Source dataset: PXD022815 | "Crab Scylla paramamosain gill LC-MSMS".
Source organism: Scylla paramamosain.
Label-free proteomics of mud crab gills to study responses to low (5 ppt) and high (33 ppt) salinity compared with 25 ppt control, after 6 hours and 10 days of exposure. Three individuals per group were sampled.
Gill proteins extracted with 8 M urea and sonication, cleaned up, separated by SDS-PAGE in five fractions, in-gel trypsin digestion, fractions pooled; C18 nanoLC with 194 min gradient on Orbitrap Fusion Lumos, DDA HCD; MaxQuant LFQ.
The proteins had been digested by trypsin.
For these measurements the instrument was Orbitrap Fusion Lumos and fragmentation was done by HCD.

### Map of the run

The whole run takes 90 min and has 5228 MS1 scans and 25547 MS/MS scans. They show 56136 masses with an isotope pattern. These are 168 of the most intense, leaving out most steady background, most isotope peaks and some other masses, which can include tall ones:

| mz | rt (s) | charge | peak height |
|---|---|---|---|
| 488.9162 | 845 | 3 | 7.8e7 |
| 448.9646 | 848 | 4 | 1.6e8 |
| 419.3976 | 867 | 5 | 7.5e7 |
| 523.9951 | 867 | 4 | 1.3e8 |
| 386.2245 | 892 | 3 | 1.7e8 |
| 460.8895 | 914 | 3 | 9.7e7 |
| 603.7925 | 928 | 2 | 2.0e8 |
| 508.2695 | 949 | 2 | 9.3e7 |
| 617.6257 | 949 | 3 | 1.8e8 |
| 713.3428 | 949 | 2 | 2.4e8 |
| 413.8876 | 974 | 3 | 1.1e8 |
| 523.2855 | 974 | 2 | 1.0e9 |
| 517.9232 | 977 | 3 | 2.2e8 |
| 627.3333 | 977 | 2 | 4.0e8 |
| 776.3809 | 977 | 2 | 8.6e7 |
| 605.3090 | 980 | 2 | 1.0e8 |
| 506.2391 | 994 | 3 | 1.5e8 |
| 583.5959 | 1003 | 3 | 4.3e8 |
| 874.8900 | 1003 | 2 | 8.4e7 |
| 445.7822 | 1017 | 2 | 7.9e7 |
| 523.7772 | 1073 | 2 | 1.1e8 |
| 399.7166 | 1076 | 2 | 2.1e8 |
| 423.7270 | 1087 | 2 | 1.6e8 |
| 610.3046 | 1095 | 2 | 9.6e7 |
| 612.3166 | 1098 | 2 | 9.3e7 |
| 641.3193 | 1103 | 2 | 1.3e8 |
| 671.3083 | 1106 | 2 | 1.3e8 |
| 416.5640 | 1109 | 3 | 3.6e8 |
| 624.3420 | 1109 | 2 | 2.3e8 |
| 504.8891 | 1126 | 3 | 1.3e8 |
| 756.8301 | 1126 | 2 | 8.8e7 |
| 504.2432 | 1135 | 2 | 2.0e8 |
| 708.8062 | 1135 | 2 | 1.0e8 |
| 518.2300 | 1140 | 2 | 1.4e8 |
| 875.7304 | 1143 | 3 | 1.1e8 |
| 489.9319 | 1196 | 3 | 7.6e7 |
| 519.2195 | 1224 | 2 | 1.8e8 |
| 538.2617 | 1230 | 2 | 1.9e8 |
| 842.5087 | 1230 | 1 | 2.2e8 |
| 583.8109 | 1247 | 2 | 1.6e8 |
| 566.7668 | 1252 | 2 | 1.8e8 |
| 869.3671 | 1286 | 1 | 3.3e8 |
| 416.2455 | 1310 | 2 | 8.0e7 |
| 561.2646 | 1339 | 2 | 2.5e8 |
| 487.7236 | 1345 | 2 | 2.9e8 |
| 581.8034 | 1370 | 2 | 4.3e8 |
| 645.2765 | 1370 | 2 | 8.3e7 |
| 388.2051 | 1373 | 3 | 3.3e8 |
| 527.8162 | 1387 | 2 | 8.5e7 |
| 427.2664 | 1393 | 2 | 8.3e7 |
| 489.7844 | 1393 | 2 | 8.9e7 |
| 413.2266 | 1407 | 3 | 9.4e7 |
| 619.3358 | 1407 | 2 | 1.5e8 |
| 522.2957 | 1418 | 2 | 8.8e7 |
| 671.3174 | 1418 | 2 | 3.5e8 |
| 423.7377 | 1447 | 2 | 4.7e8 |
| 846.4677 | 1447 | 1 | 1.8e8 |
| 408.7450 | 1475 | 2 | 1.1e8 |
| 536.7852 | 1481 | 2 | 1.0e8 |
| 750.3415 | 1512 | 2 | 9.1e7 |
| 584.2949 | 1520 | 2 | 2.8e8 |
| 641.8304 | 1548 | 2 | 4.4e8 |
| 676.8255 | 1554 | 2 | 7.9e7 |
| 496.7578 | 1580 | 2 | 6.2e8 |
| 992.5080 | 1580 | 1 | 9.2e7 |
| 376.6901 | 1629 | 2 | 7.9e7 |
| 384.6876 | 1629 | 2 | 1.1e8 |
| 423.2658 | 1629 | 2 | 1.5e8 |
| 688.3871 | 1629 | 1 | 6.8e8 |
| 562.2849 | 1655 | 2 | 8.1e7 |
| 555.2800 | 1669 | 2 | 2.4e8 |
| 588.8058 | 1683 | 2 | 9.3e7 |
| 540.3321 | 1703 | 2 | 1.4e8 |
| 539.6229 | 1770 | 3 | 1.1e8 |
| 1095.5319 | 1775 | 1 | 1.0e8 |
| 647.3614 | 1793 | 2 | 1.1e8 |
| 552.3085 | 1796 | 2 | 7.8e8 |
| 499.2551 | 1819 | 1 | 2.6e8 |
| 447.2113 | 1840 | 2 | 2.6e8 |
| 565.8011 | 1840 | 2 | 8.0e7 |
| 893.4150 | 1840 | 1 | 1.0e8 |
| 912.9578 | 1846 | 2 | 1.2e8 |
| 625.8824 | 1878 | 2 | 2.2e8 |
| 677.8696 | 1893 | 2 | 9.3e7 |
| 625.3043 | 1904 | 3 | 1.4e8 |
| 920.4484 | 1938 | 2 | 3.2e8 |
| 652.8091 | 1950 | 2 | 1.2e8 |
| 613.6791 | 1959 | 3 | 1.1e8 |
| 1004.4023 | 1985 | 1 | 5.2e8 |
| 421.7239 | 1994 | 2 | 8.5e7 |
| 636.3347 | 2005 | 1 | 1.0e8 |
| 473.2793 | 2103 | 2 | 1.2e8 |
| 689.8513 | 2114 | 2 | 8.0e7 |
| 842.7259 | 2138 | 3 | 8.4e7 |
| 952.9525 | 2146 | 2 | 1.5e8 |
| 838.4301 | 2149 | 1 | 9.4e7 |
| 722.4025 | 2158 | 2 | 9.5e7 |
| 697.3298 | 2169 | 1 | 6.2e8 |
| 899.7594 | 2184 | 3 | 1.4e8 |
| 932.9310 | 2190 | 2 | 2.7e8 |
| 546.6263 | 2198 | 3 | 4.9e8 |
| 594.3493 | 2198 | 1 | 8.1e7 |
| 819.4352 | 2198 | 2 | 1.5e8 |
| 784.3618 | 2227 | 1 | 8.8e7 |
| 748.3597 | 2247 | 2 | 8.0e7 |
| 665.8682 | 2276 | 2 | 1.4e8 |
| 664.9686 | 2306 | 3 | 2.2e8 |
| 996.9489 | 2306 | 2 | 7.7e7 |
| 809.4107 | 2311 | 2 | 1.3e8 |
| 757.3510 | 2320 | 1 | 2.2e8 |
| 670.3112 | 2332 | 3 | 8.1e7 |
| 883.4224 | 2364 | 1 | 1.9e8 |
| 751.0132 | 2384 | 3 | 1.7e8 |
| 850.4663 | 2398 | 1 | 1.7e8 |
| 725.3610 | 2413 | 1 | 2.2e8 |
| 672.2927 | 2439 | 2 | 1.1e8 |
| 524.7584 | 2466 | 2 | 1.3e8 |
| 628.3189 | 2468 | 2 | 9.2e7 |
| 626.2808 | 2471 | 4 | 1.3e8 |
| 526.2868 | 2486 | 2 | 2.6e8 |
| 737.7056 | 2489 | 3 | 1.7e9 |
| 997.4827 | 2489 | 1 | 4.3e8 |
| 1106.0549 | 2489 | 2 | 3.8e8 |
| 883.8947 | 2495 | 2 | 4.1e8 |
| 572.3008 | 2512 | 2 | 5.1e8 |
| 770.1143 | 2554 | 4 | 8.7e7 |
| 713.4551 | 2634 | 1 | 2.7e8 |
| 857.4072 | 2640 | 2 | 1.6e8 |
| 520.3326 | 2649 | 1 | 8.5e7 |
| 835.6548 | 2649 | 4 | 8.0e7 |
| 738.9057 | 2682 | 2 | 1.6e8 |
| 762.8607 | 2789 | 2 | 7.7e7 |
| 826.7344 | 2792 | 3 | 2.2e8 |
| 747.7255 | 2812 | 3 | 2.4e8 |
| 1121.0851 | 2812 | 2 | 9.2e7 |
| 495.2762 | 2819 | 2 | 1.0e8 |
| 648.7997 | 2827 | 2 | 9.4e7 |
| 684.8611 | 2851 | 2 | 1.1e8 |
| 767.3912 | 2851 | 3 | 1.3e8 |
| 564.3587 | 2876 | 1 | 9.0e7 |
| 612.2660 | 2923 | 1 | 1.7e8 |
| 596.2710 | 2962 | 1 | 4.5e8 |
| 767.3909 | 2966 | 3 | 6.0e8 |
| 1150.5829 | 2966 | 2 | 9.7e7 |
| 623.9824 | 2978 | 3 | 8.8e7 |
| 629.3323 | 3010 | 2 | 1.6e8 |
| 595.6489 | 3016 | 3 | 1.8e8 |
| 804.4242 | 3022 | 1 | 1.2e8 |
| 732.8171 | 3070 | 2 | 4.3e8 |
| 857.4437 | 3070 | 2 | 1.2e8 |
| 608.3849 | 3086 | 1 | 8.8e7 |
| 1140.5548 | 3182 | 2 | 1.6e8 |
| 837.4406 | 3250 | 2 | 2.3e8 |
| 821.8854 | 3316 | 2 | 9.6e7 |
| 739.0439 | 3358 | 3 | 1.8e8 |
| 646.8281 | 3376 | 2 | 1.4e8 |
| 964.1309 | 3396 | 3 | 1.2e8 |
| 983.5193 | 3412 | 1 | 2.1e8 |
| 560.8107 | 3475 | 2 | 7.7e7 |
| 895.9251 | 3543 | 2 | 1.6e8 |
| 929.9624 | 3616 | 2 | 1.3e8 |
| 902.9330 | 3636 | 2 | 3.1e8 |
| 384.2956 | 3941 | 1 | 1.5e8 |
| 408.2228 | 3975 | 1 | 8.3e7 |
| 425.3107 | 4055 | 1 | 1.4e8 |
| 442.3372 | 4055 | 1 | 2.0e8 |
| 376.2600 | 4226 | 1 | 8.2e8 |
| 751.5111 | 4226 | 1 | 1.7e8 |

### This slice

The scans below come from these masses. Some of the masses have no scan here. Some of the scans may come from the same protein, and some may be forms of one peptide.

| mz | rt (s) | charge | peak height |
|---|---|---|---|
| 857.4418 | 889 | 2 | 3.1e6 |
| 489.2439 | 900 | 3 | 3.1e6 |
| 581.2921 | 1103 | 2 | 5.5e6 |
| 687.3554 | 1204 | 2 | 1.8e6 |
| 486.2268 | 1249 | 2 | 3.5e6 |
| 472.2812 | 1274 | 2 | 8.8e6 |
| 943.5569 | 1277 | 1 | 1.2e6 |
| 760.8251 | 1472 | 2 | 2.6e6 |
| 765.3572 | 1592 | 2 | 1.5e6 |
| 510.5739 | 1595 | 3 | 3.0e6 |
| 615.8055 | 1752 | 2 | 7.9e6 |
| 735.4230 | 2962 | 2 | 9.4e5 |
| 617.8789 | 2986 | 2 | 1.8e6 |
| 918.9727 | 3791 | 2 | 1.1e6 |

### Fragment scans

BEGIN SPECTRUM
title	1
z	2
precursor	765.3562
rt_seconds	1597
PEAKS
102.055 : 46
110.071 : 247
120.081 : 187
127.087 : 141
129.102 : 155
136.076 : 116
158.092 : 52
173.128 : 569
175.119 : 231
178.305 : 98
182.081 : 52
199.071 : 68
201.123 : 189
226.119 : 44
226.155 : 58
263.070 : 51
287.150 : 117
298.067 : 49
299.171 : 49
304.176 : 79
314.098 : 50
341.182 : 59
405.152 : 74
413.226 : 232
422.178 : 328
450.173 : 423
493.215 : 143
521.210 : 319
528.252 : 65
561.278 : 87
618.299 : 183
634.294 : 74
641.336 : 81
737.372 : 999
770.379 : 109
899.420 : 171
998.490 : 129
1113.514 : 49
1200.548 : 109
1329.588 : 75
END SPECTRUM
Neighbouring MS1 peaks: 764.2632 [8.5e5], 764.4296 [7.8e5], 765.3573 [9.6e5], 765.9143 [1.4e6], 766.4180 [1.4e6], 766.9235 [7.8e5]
Annotation: 175.119 y(1) | 413.226 y(3) | 528.252 y(4) | 641.336 y(5) | 770.379 y(6) | 899.420 y(7) | 998.490 y(8) | 1113.514 y(9) | 1200.548 y(10) | 1329.588 y(11) | 201.123 b(2) | 158.092 y(1)-NH3 | 173.128 a(2) | 102.055 imm(E) | 110.071 imm(H)
Proposed sequence: SIESDVEEIDTHR
Certainty: 99%
From: Neuroglian (O3P69_003698, A0AAW0UF96)

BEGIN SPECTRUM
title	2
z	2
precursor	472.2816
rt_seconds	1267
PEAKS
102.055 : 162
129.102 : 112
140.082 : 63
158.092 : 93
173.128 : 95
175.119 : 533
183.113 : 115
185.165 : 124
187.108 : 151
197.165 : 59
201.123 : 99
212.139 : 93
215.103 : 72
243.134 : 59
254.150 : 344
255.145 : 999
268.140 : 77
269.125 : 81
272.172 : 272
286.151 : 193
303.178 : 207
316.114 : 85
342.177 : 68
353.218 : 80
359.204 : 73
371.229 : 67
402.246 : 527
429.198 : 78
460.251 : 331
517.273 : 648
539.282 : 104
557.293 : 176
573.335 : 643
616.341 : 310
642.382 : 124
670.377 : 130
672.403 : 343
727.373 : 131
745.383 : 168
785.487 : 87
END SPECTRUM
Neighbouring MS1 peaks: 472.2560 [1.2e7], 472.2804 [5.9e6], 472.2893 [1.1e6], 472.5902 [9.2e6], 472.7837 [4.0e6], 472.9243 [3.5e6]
Annotation: 175.119 y(1) | 272.172 y(2) | 359.204 y(3) | 460.251 y(4) | 573.335 y(5) | 785.487 y(7) | 371.229 b(4) | 158.092 y(1)-NH3 | 255.145 y(2)-NH3 | 342.177 y(3)-NH3 | 254.150 b(3)-H2O | 353.218 b(4)-H2O
Proposed sequence: GTLVITSPR
Certainty: 99%
From: Neuroglian (O3P69_003698, A0AAW0UF96)
Likely co-fragmented peptide: KLEEGIEVDVQR (3+, m/z 472.26): 303.178 y(2) | 402.246 y(3) | 517.273 y(4) | 557.293 b(5) | 616.341 y(5) | 670.377 b(6) | 745.383 y(6)

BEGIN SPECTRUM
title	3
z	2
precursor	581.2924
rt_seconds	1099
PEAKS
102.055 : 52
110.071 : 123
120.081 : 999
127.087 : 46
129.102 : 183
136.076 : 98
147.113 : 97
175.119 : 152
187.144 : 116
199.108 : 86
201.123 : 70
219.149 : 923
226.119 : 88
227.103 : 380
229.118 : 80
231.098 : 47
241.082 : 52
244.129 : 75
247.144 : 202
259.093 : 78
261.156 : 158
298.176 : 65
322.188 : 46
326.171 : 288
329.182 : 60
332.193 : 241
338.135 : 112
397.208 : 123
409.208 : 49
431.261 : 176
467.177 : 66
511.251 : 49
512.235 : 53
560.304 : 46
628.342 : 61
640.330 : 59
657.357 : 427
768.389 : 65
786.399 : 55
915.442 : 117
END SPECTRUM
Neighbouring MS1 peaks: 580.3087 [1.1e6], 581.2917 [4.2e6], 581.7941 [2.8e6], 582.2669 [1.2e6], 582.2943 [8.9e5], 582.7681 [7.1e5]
Annotation: 147.113 y(1) | 261.156 y(2) | 332.193 y(3) | 431.261 y(4) | 560.304 y(5) | 657.357 y(6) | 329.182 y(6)^2 | 786.399 y(7) | 915.442 y(8) | 247.144 b(2) | 129.102 y(1)-H2O | 244.129 y(2)-NH3 | 640.330 y(6)-NH3 | 768.389 y(7)-H2O | 219.149 a(2) | 199.108 int(EP-CO) | 201.123 int(VE-CO) | 227.103 int(EP) | 229.118 int(VE) | 231.098 int(EE-CO) | 241.082 int(EE-H2O) | 259.093 int(EE) | 326.171 int(PEV) | 397.208 int(PEVA) | 511.251 int(PEVAN) | 102.055 imm(E) | 120.081 imm(F)
Proposed sequence: FVEEPEVANK
Certainty: 99%
From: Neuroglian (O3P69_003698, A0AAW0UF96)

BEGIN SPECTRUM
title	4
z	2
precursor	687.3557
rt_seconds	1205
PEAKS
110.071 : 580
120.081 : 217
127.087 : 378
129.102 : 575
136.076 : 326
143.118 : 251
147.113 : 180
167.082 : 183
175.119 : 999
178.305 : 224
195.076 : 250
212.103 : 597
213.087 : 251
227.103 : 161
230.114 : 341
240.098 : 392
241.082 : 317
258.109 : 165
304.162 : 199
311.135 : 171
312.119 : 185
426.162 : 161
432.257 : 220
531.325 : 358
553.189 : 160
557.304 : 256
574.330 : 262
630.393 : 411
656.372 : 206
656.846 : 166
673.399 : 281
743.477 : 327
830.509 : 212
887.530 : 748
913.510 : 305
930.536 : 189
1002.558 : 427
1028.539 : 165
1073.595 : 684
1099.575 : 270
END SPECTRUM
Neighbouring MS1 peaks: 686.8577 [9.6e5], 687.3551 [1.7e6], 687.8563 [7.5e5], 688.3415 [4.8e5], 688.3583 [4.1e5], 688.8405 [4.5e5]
Annotation: -
Proposed sequence: no reliable match

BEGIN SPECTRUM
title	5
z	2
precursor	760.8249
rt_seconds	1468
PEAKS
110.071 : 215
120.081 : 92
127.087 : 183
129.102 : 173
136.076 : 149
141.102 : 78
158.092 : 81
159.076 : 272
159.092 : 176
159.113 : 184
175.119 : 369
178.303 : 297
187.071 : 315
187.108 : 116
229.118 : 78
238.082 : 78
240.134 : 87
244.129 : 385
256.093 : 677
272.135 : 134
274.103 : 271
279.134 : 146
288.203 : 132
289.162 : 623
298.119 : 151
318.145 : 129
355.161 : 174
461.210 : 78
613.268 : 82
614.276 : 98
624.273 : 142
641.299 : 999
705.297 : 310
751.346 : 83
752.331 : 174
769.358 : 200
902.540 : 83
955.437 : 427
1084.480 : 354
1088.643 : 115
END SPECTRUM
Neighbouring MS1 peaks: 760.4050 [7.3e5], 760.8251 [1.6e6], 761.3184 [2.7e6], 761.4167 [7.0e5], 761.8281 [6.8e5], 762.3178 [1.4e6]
Annotation: 175.119 y(1) | 289.162 y(2) | 461.210 y(4) | 705.297 y(6) | 624.273 y(10)^2 | 187.071 b(2) | 274.103 b(3) | 158.092 y(1)-NH3 | 272.135 y(2)-NH3 | 641.299 y(6)-CH4SO | 769.358 y(7)-CH4SO | 955.437 y(8)-CH4SO | 1084.480 y(9)-CH4SO | 256.093 b(3)-H2O | 355.161 b(4)-H2O | 159.076 a(2) | 159.113 int(SV-CO) | 187.108 int(SV) | 229.118 int(VE) | 159.092 imm(W)
Proposed sequence: DASVEWQPM[+15.9949]GDNR
Certainty: 99%
From: Neuroglian (O3P69_003698, A0AAW0UF96)

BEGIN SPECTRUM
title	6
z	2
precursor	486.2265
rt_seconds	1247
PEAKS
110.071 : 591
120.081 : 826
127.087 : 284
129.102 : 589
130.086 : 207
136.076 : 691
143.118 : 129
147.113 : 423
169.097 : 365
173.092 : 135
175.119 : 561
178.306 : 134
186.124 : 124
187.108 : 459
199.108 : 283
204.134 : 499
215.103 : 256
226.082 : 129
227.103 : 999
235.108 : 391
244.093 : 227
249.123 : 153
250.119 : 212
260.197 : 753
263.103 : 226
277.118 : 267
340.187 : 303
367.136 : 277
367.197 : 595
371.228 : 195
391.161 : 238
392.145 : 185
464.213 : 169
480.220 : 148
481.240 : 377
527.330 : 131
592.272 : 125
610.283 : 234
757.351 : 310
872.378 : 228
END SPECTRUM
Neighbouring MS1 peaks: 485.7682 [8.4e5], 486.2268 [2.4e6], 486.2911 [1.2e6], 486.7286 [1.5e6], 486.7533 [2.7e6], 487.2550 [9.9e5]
Annotation: 147.113 y(1) | 204.134 y(2) | 367.197 y(3) | 481.240 y(4) | 610.283 y(5) | 757.351 y(6) | 872.378 y(7) | 215.103 b(2) | 129.102 y(1)-H2O | 130.086 y(1)-NH3 | 186.124 y(2)-H2O | 464.213 y(4)-NH3 | 592.272 y(5)-H2O | 187.108 a(2) | 226.082 int(EN-H2O) | 235.108 int(DF-CO) | 244.093 int(EN) | 249.123 int(FE-CO) | 263.103 int(DF) | 277.118 int(FE) | 391.161 int(FEN) | 392.145 int(DFE) | 120.081 imm(F) | 136.076 imm(Y)
Proposed sequence: VDFENYGK
Certainty: 99%
From: Neuroglian (O3P69_003698, A0AAW0UF96)

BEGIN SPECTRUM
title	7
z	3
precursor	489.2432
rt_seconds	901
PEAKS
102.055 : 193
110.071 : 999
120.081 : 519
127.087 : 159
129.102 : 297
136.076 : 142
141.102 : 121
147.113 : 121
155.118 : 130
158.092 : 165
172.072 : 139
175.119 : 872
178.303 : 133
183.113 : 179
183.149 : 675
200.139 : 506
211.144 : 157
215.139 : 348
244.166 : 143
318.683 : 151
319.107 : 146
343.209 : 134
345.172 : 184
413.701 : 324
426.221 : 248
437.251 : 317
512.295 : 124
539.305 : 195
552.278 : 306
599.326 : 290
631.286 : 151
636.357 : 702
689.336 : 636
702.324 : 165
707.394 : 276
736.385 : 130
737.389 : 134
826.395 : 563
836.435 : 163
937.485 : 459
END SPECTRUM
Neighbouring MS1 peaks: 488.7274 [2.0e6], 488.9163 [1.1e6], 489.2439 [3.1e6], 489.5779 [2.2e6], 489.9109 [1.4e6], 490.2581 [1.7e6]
Annotation: 175.119 y(1) | 426.221 y(3) | 539.305 y(4) | 636.357 y(5) | 318.683 y(5)^2 | 707.394 y(6) | 836.435 y(7) | 937.485 y(8) | 172.072 b(2) | 319.107 b(3) | 158.092 y(1)-NH3 | 102.055 imm(E) | 110.071 imm(H)
Proposed sequence: NGM[+15.9949]PITEAPINHR
Certainty: 98%
From: Neuroglian (O3P69_003698, A0AAW0UF96)

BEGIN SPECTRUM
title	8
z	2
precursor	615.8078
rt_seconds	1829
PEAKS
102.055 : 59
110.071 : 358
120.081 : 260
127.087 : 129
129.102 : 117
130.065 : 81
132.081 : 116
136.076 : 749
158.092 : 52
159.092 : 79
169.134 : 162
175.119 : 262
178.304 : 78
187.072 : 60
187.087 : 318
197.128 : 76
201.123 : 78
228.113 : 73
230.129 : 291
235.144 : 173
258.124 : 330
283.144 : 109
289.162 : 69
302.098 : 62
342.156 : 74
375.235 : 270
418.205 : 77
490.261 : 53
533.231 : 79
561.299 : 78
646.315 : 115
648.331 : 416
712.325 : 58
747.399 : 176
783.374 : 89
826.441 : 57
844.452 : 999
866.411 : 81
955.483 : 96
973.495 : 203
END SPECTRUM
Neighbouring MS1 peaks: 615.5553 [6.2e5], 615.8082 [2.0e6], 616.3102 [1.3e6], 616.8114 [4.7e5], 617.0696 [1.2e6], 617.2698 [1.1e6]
Annotation: 175.119 y(1) | 375.235 y(3) | 490.261 y(4) | 561.299 y(5) | 648.331 y(6) | 747.399 y(7) | 844.452 y(8) | 973.495 y(9) | 258.124 b(2) | 158.092 y(1)-NH3 | 826.441 y(8)-H2O | 955.483 y(9)-H2O | 230.129 a(2) | 169.134 int(PV-CO) | 187.072 int(AD) | 197.128 int(PV) | 201.123 int(SI) | 102.055 imm(E) | 159.092 imm(W)
Proposed sequence: AWEPVSADSIR
Certainty: 99%
From: Neuroglian (O3P69_003698, A0AAW0UF96)

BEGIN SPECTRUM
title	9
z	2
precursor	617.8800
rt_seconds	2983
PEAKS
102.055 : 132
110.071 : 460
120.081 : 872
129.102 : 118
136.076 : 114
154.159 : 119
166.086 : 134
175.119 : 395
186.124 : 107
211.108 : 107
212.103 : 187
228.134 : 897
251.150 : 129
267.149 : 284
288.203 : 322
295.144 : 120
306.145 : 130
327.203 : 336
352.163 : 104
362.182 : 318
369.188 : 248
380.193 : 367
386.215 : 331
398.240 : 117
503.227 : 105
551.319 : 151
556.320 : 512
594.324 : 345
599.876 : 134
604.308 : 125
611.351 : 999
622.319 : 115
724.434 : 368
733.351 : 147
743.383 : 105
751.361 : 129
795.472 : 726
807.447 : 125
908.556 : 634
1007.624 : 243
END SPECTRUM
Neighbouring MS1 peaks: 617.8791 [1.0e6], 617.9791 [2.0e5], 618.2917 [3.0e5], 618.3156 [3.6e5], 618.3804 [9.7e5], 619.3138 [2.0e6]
Annotation: 175.119 y(1) | 288.203 y(2) | 611.351 y(5) | 724.434 y(6) | 795.472 y(7) | 398.240 y(7)^2 | 908.556 y(8) | 1007.624 y(9) | 228.134 b(2) | 327.203 b(3) | 594.324 y(5)-NH3 | 211.108 b(2)-NH3 | 102.055 imm(E)
Proposed sequence: INVLALPPEIR
Certainty: 99%
From: Neuroglian (O3P69_003698, A0AAW0UF96)

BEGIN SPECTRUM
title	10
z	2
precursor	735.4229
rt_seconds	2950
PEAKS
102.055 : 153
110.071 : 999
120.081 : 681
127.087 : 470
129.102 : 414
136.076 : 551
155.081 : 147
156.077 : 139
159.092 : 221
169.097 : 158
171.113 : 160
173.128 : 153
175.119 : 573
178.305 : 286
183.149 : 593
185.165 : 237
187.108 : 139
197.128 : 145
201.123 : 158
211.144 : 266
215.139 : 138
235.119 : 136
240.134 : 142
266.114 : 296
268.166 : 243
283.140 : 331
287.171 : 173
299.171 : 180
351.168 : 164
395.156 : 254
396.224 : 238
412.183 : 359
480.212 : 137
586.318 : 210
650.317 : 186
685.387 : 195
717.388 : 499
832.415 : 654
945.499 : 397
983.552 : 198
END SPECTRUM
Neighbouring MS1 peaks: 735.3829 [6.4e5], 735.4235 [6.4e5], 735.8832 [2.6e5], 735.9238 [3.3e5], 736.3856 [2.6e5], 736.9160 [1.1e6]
Annotation: 351.168 y(3) | 480.212 y(4) | 650.317 y(6) | 129.102 y(1)-H2O | 187.108 y(2)-NH3 | 287.171 y(3)-CH4SO | 586.318 y(6)-CH4SO | 685.387 y(7)-CH4SO | 983.552 y(10)-CH4SO | 185.165 a(2) | 102.055 imm(E)
Proposed sequence: LVPLGQLVAVEM[+15.9949]GK
Certainty: 60%
Runners-up: another sequence or form (confidence 40%)
From: aldehyde dehydrogenase (NAD(+)) (O3P69_015102, A0AAW0T4V3), if the peptide is right

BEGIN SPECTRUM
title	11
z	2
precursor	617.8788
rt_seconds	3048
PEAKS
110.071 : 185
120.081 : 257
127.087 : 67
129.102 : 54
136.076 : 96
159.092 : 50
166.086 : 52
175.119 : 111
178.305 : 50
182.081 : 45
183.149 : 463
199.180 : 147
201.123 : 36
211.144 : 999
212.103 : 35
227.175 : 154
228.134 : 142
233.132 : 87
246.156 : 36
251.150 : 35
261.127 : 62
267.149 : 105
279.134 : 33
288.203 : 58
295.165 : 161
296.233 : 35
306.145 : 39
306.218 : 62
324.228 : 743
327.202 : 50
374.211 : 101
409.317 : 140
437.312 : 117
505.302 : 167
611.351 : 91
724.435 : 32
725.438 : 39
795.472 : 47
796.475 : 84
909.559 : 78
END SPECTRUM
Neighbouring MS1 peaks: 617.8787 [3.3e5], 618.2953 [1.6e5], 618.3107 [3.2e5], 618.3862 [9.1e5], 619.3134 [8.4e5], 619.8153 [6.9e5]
Same precursor as scan 9. Recurring here: that scan's b(2), b(3), y(1), y(2), y(5), y(6) and y(7).
Annotation: 175.119 y(1) | 288.203 y(2) | 611.351 y(5) | 724.435 y(6) | 795.472 y(7) | 228.134 b(2) | 327.202 b(3)
Proposed sequence: INVLALPPEIR
Certainty: 90%
From: Neuroglian (O3P69_003698, A0AAW0UF96)

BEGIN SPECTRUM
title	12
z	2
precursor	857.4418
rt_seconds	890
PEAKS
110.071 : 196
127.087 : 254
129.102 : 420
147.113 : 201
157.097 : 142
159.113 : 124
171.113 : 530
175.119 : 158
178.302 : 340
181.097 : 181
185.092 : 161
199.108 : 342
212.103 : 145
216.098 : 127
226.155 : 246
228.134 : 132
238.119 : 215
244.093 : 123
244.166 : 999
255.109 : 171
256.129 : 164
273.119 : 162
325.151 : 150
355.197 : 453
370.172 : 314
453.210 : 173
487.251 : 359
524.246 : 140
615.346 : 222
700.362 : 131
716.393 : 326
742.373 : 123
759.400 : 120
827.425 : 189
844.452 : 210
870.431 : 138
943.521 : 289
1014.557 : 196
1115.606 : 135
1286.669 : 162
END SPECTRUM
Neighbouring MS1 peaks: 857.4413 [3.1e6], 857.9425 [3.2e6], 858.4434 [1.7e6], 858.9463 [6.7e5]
Annotation: -
Proposed sequence: unassigned

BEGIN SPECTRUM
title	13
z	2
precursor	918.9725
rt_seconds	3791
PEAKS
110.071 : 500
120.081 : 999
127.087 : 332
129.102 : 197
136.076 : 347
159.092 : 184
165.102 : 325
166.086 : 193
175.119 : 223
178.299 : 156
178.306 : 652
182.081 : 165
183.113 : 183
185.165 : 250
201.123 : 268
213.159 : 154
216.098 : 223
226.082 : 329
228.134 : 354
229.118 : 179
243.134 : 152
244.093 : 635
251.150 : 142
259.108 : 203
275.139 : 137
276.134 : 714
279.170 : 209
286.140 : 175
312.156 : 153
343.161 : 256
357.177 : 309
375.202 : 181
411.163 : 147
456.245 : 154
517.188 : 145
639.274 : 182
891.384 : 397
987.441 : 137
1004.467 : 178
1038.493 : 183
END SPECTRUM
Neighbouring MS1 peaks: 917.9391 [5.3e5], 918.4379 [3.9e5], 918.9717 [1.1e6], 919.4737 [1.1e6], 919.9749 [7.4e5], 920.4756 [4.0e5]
Annotation: 166.086 y(1) | 279.170 y(2) | 276.134 b(2) | 375.202 b(3) | 891.384 b(8) | 1004.467 b(9) | 259.108 b(2)-NH3 | 987.441 b(9)-NH3 | 286.140 int(GDL) | 343.161 int(NEV) | 357.177 int(INE) | 456.245 int(VINE) | 120.081 imm(F)
Proposed sequence: FQVTNEGDLVINEVLF
Certainty: 90%
From: Neuroglian (O3P69_003698, A0AAW0UF96)

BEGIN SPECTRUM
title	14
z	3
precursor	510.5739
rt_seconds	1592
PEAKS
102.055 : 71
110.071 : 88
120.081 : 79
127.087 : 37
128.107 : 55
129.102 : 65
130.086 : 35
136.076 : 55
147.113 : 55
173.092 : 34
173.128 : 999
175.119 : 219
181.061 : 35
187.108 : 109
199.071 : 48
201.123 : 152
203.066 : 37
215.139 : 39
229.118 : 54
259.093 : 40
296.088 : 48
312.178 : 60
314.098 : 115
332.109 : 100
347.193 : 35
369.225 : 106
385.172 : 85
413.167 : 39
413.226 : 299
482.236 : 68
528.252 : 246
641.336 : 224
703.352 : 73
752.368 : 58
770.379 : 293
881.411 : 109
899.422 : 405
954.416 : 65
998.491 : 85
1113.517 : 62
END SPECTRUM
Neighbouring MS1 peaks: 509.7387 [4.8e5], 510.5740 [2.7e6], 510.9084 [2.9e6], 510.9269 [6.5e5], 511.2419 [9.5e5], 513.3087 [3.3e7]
The same neutral mass as scan 1, at another charge and at about the same time. Recurring here: that scan's y(1), y(3), y(4), y(5), y(6), y(7), y(8) and y(9).
Annotation: 175.119 y(1) | 312.178 y(2) | 413.226 y(3) | 528.252 y(4) | 641.336 y(5) | 770.379 y(6) | 899.422 y(7) | 998.491 y(8) | 1113.517 y(9) | 201.123 b(2) | 752.368 y(6)-H2O | 881.411 y(7)-H2O | 173.128 a(2) | 203.066 int(SD) | 229.118 int(VE) | 259.093 int(EE) | 314.098 int(ESD-H2O) | 332.109 int(ESD) | 102.055 imm(E) | 110.071 imm(H)
Proposed sequence: SIESDVEEIDTHR
Certainty: 99%
From: Neuroglian (O3P69_003698, A0AAW0UF96)

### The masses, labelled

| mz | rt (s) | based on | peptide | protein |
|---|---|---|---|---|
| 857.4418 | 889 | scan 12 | unlabelled | - |
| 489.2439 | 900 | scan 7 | NGM[+15.9949]PITEAPINHR | Neuroglian (A0AAW0UF96) |
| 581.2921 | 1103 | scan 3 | FVEEPEVANK | Neuroglian (A0AAW0UF96) |
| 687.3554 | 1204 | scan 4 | unlabelled | - |
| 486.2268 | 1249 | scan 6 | VDFENYGK | Neuroglian (A0AAW0UF96) |
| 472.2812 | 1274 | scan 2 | GTLVITSPR | Neuroglian (A0AAW0UF96) |
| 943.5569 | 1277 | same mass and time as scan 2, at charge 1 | GTLVITSPR | Neuroglian (A0AAW0UF96) |
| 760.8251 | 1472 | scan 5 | DASVEWQPM[+15.9949]GDNR | Neuroglian (A0AAW0UF96) |
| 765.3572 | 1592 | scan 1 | SIESDVEEIDTHR | Neuroglian (A0AAW0UF96) |
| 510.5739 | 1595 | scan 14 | SIESDVEEIDTHR | Neuroglian (A0AAW0UF96) |
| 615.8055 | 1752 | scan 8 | AWEPVSADSIR | Neuroglian (A0AAW0UF96) |
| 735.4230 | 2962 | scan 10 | LVPLGQLVAVEM[+15.9949]GK (uncertain) | aldehyde dehydrogenase (NAD(+)) (A0AAW0T4V3), if the peptide is right |
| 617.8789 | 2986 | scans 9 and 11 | INVLALPPEIR | Neuroglian (A0AAW0UF96) |
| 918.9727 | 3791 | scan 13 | FQVTNEGDLVINEVLF | Neuroglian (A0AAW0UF96) |

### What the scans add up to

- Scans 1, 2, 3, 5, 6, 7, 8, 9, 11, 13 and 14: 9 peptides of Neuroglian (O3P69_003698, A0AAW0UF96). These scans cover residues 115-123, 313-320, 361-370, 395-407, 445-455, 497-512, 649-661, 857-867 and 1125-1137 of its 1147 residues.